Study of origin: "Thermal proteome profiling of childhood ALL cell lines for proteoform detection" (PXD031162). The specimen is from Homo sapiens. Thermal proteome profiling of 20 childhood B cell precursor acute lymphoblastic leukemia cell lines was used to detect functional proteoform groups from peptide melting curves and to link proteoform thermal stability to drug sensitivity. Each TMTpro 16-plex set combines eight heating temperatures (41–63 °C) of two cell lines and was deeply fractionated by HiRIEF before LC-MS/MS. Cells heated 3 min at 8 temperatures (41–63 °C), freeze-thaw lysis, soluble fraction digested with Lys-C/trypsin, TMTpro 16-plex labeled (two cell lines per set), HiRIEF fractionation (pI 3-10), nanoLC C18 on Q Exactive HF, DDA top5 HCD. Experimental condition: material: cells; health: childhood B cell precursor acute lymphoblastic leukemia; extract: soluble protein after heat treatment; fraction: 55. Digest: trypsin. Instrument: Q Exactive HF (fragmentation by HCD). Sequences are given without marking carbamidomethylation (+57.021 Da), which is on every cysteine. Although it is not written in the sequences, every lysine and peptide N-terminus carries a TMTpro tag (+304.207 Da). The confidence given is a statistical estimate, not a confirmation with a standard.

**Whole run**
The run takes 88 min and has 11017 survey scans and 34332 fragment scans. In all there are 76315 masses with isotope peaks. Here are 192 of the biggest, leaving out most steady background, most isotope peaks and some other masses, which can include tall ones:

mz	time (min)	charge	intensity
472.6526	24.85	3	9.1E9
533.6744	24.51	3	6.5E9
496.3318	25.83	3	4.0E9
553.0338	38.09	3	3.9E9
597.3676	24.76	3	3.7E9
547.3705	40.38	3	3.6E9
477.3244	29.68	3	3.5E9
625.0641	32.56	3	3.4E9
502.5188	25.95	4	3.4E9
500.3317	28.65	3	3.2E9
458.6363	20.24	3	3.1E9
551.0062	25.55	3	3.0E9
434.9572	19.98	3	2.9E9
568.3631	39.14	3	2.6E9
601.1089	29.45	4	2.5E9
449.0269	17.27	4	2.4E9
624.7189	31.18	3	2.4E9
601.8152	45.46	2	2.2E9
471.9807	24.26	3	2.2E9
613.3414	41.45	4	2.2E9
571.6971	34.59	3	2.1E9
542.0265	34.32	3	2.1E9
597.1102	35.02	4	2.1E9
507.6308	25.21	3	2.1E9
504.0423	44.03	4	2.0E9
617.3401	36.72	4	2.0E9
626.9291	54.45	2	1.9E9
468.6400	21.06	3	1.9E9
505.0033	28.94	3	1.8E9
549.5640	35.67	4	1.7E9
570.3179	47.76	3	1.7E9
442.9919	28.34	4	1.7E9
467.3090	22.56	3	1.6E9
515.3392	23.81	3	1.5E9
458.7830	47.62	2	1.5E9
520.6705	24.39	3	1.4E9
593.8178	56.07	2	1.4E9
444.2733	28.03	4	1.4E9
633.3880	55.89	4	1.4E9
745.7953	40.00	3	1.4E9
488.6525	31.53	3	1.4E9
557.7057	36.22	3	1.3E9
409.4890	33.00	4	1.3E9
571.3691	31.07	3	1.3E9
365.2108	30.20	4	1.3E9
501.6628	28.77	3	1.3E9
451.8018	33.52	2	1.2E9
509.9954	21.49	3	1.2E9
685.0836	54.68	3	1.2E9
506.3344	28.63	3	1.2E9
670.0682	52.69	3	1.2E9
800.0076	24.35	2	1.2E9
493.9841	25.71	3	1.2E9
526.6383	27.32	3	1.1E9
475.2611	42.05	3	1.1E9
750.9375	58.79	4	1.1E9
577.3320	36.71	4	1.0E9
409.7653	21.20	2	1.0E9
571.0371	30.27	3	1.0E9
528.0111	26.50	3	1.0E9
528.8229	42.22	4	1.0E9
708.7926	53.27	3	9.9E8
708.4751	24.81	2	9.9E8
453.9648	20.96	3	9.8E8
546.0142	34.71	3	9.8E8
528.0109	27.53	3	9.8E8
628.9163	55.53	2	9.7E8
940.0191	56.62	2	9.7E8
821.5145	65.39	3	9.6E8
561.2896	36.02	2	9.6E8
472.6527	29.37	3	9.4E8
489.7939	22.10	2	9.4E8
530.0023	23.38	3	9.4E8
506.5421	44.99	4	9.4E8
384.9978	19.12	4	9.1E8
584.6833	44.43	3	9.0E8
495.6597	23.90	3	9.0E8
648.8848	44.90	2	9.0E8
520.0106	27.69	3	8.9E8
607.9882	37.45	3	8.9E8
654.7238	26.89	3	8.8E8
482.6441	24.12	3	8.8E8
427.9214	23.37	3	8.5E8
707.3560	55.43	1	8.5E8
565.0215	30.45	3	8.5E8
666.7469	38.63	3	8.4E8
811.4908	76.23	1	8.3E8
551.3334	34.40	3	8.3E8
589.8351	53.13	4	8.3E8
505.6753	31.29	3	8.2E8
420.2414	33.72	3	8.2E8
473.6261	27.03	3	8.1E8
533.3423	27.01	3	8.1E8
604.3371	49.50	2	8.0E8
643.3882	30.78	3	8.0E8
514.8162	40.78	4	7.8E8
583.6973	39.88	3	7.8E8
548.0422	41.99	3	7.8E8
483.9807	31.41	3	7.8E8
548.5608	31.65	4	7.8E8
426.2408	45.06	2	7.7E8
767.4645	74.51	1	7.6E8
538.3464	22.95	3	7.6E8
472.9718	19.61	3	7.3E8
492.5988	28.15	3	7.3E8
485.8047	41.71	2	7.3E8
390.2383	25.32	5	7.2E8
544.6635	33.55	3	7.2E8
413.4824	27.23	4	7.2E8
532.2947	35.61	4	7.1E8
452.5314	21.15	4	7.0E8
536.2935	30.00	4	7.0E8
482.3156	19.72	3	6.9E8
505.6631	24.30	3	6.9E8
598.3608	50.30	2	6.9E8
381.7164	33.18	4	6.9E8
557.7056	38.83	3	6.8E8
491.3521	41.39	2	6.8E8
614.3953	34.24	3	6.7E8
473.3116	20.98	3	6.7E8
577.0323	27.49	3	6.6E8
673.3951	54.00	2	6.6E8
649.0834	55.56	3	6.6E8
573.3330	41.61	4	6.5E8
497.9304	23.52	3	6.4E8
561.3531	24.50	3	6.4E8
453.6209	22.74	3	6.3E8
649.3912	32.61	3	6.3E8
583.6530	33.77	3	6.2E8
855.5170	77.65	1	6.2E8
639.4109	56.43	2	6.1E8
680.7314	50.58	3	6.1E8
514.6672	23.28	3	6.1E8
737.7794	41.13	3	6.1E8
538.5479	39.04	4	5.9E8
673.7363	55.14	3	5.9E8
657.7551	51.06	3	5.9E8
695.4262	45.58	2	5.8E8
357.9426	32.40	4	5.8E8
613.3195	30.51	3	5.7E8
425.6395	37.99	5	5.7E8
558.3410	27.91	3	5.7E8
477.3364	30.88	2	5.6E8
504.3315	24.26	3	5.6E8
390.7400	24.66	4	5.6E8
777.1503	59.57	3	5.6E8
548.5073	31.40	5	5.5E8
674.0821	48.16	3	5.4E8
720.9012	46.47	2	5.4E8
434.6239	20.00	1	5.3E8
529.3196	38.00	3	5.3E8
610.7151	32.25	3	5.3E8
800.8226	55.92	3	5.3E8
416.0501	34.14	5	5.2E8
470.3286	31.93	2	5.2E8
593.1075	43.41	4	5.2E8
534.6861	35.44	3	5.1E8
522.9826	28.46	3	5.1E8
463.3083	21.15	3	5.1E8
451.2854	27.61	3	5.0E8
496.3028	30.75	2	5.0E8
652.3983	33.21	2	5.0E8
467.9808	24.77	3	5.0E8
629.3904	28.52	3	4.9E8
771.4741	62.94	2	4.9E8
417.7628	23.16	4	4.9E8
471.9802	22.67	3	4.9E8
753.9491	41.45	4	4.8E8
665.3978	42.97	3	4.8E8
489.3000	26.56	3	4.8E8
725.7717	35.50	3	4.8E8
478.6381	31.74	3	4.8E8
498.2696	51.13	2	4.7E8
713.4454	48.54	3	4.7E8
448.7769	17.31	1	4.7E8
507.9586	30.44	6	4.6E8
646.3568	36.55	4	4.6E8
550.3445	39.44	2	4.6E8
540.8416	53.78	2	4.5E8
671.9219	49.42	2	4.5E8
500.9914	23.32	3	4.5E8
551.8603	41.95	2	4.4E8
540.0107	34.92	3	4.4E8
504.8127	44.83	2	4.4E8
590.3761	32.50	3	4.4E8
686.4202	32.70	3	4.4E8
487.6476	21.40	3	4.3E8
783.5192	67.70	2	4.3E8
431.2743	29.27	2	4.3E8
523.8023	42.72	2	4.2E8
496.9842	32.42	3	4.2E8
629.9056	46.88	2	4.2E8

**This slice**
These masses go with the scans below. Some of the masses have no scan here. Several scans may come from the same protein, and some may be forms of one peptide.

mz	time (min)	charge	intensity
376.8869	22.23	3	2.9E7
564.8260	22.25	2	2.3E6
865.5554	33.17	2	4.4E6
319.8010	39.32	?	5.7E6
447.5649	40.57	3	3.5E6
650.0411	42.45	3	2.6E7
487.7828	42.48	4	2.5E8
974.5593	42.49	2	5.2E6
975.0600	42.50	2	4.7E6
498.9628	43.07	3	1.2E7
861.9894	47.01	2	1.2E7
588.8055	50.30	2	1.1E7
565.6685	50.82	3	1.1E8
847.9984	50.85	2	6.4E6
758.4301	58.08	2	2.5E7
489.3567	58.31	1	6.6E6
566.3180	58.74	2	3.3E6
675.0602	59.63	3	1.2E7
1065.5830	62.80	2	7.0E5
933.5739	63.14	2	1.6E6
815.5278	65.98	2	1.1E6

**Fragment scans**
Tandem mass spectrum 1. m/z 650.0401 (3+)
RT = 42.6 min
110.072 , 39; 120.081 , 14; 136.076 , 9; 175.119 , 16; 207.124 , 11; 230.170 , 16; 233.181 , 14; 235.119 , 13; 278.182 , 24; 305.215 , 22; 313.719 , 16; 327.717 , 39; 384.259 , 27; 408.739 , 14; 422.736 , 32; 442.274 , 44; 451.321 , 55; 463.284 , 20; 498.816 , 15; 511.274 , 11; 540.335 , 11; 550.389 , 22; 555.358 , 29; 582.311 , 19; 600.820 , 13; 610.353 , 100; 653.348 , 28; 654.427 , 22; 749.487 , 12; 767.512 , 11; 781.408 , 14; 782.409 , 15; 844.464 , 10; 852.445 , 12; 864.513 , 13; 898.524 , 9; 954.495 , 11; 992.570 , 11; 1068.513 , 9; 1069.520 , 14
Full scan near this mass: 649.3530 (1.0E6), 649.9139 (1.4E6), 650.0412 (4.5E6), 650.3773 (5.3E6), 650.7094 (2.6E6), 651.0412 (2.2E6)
Fragment matches:
- 175.119: y1 +R
- 511.274: y5
- 582.311: y6 +A
- 653.348: y7 +A
- 781.408: y8 +Q
- 852.445: y9 +A
- 1068.513: y11 +DT
- 442.274: b1 +H
- 555.358: b2 +L
- 278.182: b2 2+
- 654.427: b3 +V
- 327.717: b3 2+
- 767.512: b4 +L
- 384.259: b4 2+
- 110.072: H immonium
- 305.215: cleaved tag
Interpretation: HLVLLDTAQAAAAGHR
Confidence in the match: 0.99
Alternative assignments: nothing close

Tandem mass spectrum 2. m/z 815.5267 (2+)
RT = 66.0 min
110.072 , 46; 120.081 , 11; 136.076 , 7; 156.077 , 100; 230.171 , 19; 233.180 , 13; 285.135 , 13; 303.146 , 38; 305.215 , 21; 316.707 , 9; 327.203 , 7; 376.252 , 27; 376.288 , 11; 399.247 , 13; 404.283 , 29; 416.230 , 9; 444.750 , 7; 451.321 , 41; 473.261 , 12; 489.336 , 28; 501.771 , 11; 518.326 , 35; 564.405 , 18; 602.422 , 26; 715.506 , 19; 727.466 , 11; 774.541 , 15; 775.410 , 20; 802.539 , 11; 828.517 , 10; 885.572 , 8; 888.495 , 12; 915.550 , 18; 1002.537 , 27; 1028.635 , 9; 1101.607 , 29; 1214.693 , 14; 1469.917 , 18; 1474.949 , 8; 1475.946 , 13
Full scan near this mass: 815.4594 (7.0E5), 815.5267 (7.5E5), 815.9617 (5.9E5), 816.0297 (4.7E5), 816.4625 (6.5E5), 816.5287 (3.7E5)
Fragment matches:
- 451.321: y1 +K
- 564.405: y2 +I
- 727.466: y3 +Y
- 828.517: y4 +T
- 915.550: y5 +S
- 1028.635: y6 +L
- 376.252: b1 +A
- 489.336: b2 +L
- 602.422: b3 +L
- 715.506: b4 +L
- 802.539: b5 +S
- 885.572: b6-H2O
- 774.541: a5
- 136.076: Y immonium
- 305.215: cleaved tag
Interpretation: ALLLSTYIK
Confidence in the match: 0.99
Alternative assignments: nothing close

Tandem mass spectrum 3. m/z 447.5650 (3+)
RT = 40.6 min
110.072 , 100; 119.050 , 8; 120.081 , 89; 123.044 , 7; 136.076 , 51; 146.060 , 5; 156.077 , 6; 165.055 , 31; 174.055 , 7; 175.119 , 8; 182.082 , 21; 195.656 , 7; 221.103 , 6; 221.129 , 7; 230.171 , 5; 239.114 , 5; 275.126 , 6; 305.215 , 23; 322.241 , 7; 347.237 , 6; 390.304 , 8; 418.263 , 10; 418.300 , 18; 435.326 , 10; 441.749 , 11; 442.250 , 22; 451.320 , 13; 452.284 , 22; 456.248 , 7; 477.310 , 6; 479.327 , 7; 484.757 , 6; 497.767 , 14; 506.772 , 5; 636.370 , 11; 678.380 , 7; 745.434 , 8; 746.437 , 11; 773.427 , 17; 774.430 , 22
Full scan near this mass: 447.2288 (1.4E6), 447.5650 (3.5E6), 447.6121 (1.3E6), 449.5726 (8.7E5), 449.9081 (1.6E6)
Fragment matches: no ion series assigned
Interpretation: no confident match

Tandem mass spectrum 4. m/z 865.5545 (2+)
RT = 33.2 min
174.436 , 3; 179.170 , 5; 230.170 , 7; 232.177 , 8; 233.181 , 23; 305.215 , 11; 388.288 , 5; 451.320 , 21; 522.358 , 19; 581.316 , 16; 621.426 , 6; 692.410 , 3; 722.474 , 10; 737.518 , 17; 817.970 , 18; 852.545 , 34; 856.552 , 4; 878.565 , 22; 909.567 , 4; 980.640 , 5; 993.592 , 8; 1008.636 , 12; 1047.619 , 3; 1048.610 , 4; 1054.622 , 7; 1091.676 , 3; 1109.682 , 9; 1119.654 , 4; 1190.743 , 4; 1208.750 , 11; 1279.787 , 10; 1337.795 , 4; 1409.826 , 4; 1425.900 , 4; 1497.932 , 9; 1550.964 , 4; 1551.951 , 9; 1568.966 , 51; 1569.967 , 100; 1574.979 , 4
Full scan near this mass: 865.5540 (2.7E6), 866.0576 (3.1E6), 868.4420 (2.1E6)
Fragment matches:
- 451.320: y1 +K
- 522.358: y2 +A
- 621.426: y3 +V
- 722.474: y4 +T
- 878.565: y6 +GV
- 993.592: y7 +D
- 737.518: b1 +K
- 852.545: b2 +D
- 909.567: b3 +G
- 1008.636: b4 +V
- 1109.682: b5 +T
- 1208.750: b6 +V
- 1279.787: b7 +A
- 1091.676: b5-H2O
- 1190.743: b6-H2O
- 980.640: a4
- 856.552: precursor-H2O 2+
- 305.215: cleaved tag
Interpretation: KDGVTVAK
Confidence in the match: 0.99
Alternative assignments: nothing close

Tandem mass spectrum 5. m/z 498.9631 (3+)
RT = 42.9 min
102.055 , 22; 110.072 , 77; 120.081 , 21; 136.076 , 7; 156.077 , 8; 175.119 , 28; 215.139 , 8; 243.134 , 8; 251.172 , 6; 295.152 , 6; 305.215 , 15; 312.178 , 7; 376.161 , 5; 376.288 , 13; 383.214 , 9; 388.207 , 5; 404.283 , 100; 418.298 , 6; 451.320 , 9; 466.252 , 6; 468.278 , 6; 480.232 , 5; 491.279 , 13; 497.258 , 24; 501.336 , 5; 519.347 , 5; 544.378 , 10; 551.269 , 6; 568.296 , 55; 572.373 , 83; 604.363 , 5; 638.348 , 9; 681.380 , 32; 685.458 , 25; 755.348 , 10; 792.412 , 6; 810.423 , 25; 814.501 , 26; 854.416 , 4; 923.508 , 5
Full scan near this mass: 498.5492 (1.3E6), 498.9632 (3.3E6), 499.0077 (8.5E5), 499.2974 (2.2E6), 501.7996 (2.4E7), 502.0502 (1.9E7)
Fragment matches:
- 175.119: y1 +R
- 312.178: y2 +H
- 383.214: y3 +A
- 497.258: y4 +N
- 568.296: y5 +A
- 681.380: y6 +I
- 810.423: y7 +E
- 923.508: y8 +L
- 404.283: b1 +V
- 501.336: b2 +P
- 572.373: b3 +A
- 685.458: b4 +L
- 814.501: b5 +E
- 295.152: y2-NH3
- 480.232: y4-NH3
- 551.269: y5-NH3
- 792.412: y7-H2O
- 376.288: a1
- 544.378: a3
- 215.139: internal-LE-CO
- 243.134: internal-LE
- 102.055: E immonium
- 110.072: H immonium
- 305.215: cleaved tag
Interpretation: VPALEIANAHR
Confidence in the match: 0.99
Alternative assignments: nothing close

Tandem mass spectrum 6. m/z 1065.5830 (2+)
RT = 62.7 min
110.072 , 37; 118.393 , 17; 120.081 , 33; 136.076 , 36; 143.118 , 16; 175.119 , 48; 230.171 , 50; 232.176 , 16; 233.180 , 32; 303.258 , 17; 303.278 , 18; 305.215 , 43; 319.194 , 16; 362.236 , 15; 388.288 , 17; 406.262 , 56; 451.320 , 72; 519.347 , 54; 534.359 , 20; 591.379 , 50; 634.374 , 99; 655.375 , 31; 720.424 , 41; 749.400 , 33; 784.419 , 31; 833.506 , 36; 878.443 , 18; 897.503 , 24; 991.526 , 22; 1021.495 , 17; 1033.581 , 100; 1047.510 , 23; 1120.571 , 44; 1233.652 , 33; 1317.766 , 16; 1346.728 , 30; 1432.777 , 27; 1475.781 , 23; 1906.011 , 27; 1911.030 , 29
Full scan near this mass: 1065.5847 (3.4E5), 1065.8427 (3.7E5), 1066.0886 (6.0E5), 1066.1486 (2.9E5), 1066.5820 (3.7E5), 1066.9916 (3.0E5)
Fragment matches:
- 451.320: y1 +K
- 655.375: y3 +GM(ox)
- 784.419: y4 +E
- 897.503: y5 +I
- 406.262: b1 +T
- 519.347: b2 +L
- 634.374: b3 +N(deam)
- 749.400: b4 +D
- 878.443: b5 +E
- 991.526: b6 +L
- 1120.571: b7 +E
- 1233.652: b8 +I
- 1346.728: b9 +I
- 1475.781: b10 +E
- 534.359: y2-CH4SO
- 591.379: y3-CH4SO
- 720.424: y4-CH4SO
- 833.506: y5-CH4SO
- 1317.766: y9-CH4SO
- 1432.777: y10-CH4SO
- 1033.581: precursor-CH4SO 2+
- 305.215: cleaved tag
Interpretation: TLN(deam)DELEIIEGM(ox)K
Confidence in the match: 0.99
Alternative assignments: nothing close

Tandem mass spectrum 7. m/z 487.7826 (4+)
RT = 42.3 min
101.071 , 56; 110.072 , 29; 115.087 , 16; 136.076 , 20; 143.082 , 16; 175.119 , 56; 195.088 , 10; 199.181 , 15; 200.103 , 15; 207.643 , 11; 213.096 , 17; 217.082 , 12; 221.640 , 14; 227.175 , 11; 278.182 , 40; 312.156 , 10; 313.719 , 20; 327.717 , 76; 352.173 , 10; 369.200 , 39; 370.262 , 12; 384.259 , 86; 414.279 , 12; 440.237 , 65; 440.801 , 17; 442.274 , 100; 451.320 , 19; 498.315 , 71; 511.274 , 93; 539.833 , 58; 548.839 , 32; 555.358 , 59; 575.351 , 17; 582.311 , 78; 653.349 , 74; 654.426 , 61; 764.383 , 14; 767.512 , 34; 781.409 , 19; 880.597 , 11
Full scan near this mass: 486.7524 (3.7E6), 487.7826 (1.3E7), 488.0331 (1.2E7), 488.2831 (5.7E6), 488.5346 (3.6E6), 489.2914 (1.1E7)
The same neutral mass as scan 1, at another charge and at about the same time. The peaks in common include that scan's b3 2+, b4, b4 2+, y1, y5, y6, y7 and y8.
Fragment matches:
- 175.119: y1 +R
- 369.200: y3 +GH
- 440.237: y4 +A
- 511.274: y5 +A
- 582.311: y6 +A
- 653.349: y7 +A
- 781.409: y8 +Q
- 442.274: b1 +H
- 221.640: b1 2+
- 555.358: b2 +L
- 278.182: b2 2+
- 654.426: b3 +V
- 327.717: b3 2+
- 767.512: b4 +L
- 384.259: b4 2+
- 880.597: b5 +L
- 440.801: b5 2+
- 498.315: b6 2+ +D
- 548.839: b7 2+ +T
- 352.173: y3-NH3
- 764.383: y8-NH3
- 539.833: b7-H2O 2+
- 575.351: b8-H2O 2+
- 414.279: a1
- 115.087: internal-AA-CO
- 143.082: internal-AA
- 195.088: internal-GH
- 199.181: internal-LL-CO
- 200.103: internal-AQ
- 217.082: internal-DT
- 227.175: internal-LL
- 101.071: Q immonium
- 110.072: H immonium
Interpretation: HLVLLDTAQAAAAGHR
Confidence in the match: 0.99
Alternative assignments: nothing close

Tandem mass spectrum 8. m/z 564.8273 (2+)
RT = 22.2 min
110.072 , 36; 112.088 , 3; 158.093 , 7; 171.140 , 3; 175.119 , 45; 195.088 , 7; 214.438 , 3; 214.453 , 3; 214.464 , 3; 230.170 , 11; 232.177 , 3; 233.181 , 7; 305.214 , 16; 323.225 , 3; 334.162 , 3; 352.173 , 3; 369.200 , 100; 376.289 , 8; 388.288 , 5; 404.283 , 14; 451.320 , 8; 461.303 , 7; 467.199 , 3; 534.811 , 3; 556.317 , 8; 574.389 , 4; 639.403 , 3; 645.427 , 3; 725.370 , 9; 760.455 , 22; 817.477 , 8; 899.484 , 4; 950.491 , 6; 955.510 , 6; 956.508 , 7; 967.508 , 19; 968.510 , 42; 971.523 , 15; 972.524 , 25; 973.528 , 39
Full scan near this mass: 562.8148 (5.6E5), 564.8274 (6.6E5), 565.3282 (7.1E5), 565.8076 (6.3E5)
Fragment matches:
- 175.119: y1 +R
- 369.200: y3 +GH
- 725.370: y7
- 404.283: b1 +V
- 461.303: b2 +G
- 574.389: b3 +I
- 645.427: b4 +A
- 760.455: b5 +D
- 817.477: b6 +G
- 158.093: y1-NH3
- 352.173: y3-NH3
- 467.199: y4-NH3
- 376.289: a1
- 556.317: precursor-NH3 2+
- 195.088: internal-GH
- 110.072: H immonium
- 112.088: R-NH3 immonium
- 305.214: cleaved tag
Interpretation: VGIADGHR
Confidence in the match: 0.99
Alternative assignments: nothing close

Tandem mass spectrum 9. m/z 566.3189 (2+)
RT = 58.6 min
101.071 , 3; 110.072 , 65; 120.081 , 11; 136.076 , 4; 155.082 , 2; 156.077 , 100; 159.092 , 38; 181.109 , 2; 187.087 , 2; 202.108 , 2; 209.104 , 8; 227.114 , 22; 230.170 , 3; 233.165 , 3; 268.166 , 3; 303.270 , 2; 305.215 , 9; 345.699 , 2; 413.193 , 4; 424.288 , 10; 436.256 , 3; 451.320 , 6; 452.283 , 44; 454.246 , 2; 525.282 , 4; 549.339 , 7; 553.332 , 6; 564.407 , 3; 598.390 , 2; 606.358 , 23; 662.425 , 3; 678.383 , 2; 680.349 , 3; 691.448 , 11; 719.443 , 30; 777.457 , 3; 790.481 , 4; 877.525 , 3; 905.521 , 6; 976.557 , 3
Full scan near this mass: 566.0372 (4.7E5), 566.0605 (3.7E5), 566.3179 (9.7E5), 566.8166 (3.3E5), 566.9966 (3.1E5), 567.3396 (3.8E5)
Fragment matches:
- 156.077: y1 +H
- 227.114: y2 +A
- 413.193: y3 +W
- 680.349: y6 +PGI
- 452.283: b1 +F
- 549.339: b2 +P
- 606.358: b3 +G
- 719.443: b4 +I
- 905.521: b5 +W
- 976.557: b6 +A
- 209.104: y2-H2O
- 424.288: a1
- 691.448: a4
- 877.525: a5
- 155.082: internal-PG
- 268.166: internal-PGI
- 454.246: internal-PGIW
- 525.282: internal-PGIWA
- 110.072: H immonium
- 120.081: F immonium
- 159.092: W immonium
- 305.215: cleaved tag
Interpretation: FPGIWAH
Confidence in the match: 0.99
Alternative assignments: nothing close

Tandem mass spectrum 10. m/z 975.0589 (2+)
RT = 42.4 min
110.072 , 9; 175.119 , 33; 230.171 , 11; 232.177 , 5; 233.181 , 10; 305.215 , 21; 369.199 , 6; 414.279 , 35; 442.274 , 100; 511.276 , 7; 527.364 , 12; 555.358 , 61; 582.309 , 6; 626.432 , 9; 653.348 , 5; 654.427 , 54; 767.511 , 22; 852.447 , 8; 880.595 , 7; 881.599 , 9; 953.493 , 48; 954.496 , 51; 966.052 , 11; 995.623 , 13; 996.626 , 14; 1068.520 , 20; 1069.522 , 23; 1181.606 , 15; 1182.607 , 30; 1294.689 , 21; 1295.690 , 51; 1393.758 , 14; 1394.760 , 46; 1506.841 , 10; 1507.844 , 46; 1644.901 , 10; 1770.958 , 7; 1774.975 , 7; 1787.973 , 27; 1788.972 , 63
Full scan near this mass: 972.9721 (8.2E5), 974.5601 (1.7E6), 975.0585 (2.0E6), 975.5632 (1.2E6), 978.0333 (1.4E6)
Fragment matches:
- 175.119: y1 +R
- 369.199: y3 +GH
- 511.276: y5 +AA
- 582.309: y6 +A
- 653.348: y7 +A
- 852.447: y9 +AQ
- 953.493: y10 +T
- 1068.520: y11 +D
- 1181.606: y12 +L
- 1294.689: y13 +L
- 1393.758: y14 +V
- 1506.841: y15 +L
- 442.274: b1 +H
- 555.358: b2 +L
- 654.427: b3 +V
- 767.511: b4 +L
- 880.595: b5 +L
- 995.623: b6 +D
- 414.279: a1
- 527.364: a2
- 626.432: a3
- 966.052: precursor-NH3 2+
- 110.072: H immonium
- 305.215: cleaved tag
- 881.599: b5 13C
- 954.496: y10 13C
- 996.626: b6 13C
- 1069.522: y11 13C
- 1182.607: y12 13C
- 1295.690: y13 13C
- 1394.760: y14 13C
- 1507.844: y15 13C
Interpretation: HLVLLDTAQAAAAGHR picked at isotope +1
Confidence in the match: 0.99
Alternative assignments: nothing close

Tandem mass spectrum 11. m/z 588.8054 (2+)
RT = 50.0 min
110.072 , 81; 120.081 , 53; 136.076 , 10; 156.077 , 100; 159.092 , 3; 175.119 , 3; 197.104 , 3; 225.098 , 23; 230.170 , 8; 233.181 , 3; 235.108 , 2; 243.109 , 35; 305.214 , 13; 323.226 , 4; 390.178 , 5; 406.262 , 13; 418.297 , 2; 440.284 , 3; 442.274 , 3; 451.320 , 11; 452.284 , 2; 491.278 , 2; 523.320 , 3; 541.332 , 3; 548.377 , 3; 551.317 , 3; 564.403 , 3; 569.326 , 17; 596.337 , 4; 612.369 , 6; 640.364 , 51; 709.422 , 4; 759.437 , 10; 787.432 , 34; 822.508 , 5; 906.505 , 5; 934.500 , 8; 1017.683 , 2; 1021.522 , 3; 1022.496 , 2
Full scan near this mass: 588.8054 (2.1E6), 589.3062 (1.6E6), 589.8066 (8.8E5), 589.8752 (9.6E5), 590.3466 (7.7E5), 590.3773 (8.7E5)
Fragment matches:
- 156.077: y1 +H
- 243.109: y2 +S
- 390.178: y3 +F
- 406.262: b1 +T
- 569.326: b2 +Y
- 640.364: b3 +A
- 787.432: b4 +F
- 934.500: b5 +F
- 225.098: y2-H2O
- 551.317: b2-H2O
- 541.332: a2
- 612.369: a3
- 759.437: a4
- 906.505: a5
- 235.108: internal-YA
- 110.072: H immonium
- 120.081: F immonium
- 136.076: Y immonium
- 305.214: cleaved tag
Interpretation: TYAFFSH
Confidence in the match: 0.99
Alternative assignments: nothing close

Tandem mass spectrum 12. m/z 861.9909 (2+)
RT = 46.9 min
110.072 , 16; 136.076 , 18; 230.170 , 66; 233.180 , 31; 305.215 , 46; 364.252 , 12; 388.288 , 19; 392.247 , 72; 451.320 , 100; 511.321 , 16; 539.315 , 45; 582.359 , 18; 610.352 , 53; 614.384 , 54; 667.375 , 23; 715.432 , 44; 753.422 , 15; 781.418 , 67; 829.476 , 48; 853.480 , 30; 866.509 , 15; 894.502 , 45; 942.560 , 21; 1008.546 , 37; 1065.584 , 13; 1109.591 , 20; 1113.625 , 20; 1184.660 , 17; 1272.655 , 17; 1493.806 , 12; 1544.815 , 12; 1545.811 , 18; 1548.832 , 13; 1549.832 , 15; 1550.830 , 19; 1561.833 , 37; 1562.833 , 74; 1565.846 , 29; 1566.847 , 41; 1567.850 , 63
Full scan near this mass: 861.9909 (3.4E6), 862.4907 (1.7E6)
Fragment matches:
- 451.320: y1 +K
- 614.384: y2 +Y
- 715.432: y3 +T
- 829.476: y4 +N
- 942.560: y5 +L
- 1113.625: y7 +GN
- 1184.660: y8 +A
- 392.247: b1 +S
- 539.315: b2 +F
- 610.352: b3 +A
- 667.375: b4 +G
- 781.418: b5 +N
- 894.502: b6 +L
- 1008.546: b7 +N
- 1109.591: b8 +T
- 1272.655: b9 +Y
- 364.252: a1
- 511.321: a2
- 582.359: a3
- 753.422: a5
- 866.509: a6
- 853.480: precursor-NH3 2+
- 136.076: Y immonium
- 305.215: cleaved tag
Interpretation: SFAGNLNTYK
Confidence in the match: 0.99
Alternative assignments: nothing close

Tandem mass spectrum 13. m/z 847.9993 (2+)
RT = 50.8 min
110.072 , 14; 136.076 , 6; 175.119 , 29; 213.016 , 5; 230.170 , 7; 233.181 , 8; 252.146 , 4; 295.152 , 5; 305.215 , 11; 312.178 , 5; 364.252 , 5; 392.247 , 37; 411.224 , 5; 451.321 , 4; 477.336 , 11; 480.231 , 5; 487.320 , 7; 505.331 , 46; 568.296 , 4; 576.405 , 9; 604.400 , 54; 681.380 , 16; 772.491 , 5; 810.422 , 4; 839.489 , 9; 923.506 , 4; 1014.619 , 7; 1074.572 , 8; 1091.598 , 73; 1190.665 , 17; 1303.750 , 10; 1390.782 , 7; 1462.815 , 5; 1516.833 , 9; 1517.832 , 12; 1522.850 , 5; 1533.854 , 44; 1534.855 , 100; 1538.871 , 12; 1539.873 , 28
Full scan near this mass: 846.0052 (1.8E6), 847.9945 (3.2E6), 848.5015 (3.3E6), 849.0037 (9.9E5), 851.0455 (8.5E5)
Relative to scan 5, this peptide measures about 200.12 Da heavier. Recurring here: scan 5's y1, y2, y5, y6, y7 and y8. Moved by the same mass: scan 5's b1 to 604.400 (b3 here), b3 to 772.491 (b5 here), b5 to 1014.619 (b7 here).
Fragment matches:
- 175.119: y1 +R
- 312.178: y2 +H
- 568.296: y5 +ANA
- 681.380: y6 +I
- 810.422: y7 +E
- 923.506: y8 +L
- 1091.598: y10 +PA
- 1190.665: y11 +V
- 1303.750: y12 +I
- 392.247: b1 +S
- 505.331: b2 +I
- 604.400: b3 +V
- 772.491: b5 +PA
- 1014.619: b7 +LE
- 295.152: y2-NH3
- 480.231: y4-NH3
- 1074.572: y10-NH3
- 487.320: b2-H2O
- 364.252: a1
- 477.336: a2
- 576.405: a3
- 839.489: precursor-NH3 2+
- 411.224: internal-PALE
- 110.072: H immonium
- 305.215: cleaved tag
Interpretation: SIVPALEIANAHR
Confidence in the match: 0.99
Alternative assignments: nothing close

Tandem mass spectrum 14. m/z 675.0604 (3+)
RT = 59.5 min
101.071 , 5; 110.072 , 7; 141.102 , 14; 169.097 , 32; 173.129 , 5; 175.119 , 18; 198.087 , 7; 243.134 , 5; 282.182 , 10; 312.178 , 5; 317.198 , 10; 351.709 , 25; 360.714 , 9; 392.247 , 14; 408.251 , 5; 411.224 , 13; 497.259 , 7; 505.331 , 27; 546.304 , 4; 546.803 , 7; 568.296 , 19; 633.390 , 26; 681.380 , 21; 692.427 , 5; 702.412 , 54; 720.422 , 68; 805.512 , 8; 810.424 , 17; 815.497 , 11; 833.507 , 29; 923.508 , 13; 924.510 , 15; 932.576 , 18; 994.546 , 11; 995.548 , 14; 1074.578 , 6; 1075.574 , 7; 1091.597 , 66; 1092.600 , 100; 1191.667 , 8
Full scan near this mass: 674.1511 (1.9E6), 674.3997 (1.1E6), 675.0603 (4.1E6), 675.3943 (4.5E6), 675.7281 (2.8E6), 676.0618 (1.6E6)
Against scan 13, the neutral mass is about 328.18 Da heavier. The peaks in common include that scan's b2, y1, y2, y5, y6, y7, y8 and y10. Shifted by that mass: that scan's b3 to 932.576 (b6 here).
Fragment matches:
- 175.119: y1 +R
- 312.178: y2 +H
- 497.259: y4 +NA
- 568.296: y5 +A
- 681.380: y6 +I
- 810.424: y7 +E
- 923.508: y8 +L
- 994.546: y9 +A
- 1091.597: y10 +P
- 546.304: y10 2+
- 392.247: b1 +S
- 505.331: b2 +I
- 633.390: b3 +Q
- 720.422: b4 +S
- 833.507: b5 +I
- 932.576: b6 +V
- 1074.578: y10-NH3
- 702.412: b4-H2O
- 815.497: b5-H2O
- 692.427: a4
- 805.512: a5
- 141.102: internal-PA-CO
- 169.097: internal-PA
- 243.134: internal-LE
- 282.182: internal-PAL
- 411.224: internal-PALE
- 101.071: Q immonium
- 110.072: H immonium
- 924.510: y8 13C
- 1075.574: y10-NH3 13C
Interpretation: SIQSIVPALEIANAHR
Confidence in the match: 0.99
Alternative assignments: nothing close

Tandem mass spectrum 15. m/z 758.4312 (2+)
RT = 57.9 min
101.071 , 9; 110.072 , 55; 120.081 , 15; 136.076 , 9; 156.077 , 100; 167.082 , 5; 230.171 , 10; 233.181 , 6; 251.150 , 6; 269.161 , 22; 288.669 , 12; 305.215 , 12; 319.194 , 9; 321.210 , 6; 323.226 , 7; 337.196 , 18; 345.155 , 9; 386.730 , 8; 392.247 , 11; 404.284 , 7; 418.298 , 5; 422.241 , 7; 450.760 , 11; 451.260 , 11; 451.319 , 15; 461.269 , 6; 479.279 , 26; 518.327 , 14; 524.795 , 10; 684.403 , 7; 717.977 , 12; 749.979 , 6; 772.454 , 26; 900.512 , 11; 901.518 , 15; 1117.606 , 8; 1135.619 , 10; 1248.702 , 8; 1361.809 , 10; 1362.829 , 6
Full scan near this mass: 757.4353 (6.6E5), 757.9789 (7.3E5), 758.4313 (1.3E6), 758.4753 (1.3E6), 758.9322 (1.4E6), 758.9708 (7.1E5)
Fragment matches:
- 156.077: y1 +H
- 269.161: y2 +L
- 422.241: y7 2+
- 392.247: b1 +S
- 479.279: b2 +S
- 772.454: b5 +PPV
- 900.512: b6 +Q
- 251.150: y2-H2O
- 461.269: b2-H2O
- 101.071: Q immonium
- 110.072: H immonium
- 120.081: F immonium
- 305.215: cleaved tag
Interpretation: SSPPVQFSLLH
Confidence in the match: 0.99
Alternative assignments: nothing close

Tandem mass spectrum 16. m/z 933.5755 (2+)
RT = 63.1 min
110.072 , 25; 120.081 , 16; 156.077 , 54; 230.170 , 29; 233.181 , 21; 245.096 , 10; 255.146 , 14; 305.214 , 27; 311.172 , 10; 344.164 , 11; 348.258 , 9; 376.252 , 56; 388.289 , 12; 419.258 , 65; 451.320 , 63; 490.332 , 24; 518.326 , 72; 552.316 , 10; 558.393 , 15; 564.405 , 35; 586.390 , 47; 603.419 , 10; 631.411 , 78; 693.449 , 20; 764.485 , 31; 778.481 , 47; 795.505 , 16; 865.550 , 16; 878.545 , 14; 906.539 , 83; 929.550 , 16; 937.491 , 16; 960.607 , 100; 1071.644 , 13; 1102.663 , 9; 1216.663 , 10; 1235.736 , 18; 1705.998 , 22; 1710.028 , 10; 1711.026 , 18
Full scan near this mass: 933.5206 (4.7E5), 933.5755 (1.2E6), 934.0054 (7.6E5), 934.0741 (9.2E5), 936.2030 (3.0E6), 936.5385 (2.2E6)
Fragment matches:
- 451.320: y1 +K
- 564.405: y2 +L
- 693.449: y3 +E
- 764.485: y4 +A
- 960.607: y6 +PV
- 1235.736: y8 +FQ
- 419.258: b1 +N
- 518.326: b2 +V
- 631.411: b3 +I
- 778.481: b4 +F
- 906.539: b5 +Q
- 1102.663: b7 +PV
- 1071.644: y7-NH3
- 490.332: a2
- 603.419: a3
- 878.545: a5
- 120.081: F immonium
- 305.214: cleaved tag
Interpretation: NVIFQPVAELK
Confidence in the match: 0.99
Alternative assignments: nothing close

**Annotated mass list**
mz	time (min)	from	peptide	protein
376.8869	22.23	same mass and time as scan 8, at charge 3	VGIADGHR	PFKP
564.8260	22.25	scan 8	VGIADGHR	PFKP
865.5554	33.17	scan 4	KDGVTVAK	HSPD1
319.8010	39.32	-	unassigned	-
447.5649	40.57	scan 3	unassigned	-
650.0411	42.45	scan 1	HLVLLDTAQAAAAGHR	MAN2B1
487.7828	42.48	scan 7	HLVLLDTAQAAAAGHR	MAN2B1
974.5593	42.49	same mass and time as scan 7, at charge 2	HLVLLDTAQAAAAGHR	MAN2B1
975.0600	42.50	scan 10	HLVLLDTAQAAAAGHR picked at isotope +1	MAN2B1
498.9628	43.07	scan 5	VPALEIANAHR	HSPD1
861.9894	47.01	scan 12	SFAGNLNTYK	PFKP
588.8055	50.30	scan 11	TYAFFSH	AASS
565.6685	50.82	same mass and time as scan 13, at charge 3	SIVPALEIANAHR	HSPD1
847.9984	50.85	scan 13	SIVPALEIANAHR	HSPD1
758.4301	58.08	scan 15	SSPPVQFSLLH	AP2A1
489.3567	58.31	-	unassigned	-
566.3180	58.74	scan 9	FPGIWAH	AACS
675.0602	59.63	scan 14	SIQSIVPALEIANAHR	HSPD1
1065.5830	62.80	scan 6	TLN(deam)DELEIIEGM(ox)K	HSPD1
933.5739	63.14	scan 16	NVIFQPVAELK	PFKP
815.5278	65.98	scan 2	ALLLSTYIK	AP2A1 (or a close relative)

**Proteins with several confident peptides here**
- Scans 2 and 15: 2 peptides of AP-2 complex subunit alpha-1 (AP2A1, O95782). These scans cover residues 517-527 and 539-547 of its 977 residues. 1 of the peptides could also come from a close relative.
- Scans 4, 5, 6, 13 and 14: 5 peptides of 60 kDa heat shock protein, mitochondrial (HSPD1, P10809). These scans cover residues 75-82, 206-218 and 253-268 of its 573 residues.
- Scans 8, 12 and 16: 3 peptides of ATP-dependent 6-phosphofructokinase, platelet type (PFKP, Q01813). These scans cover residues 386-395, 435-442 and 726-736 of its 784 residues.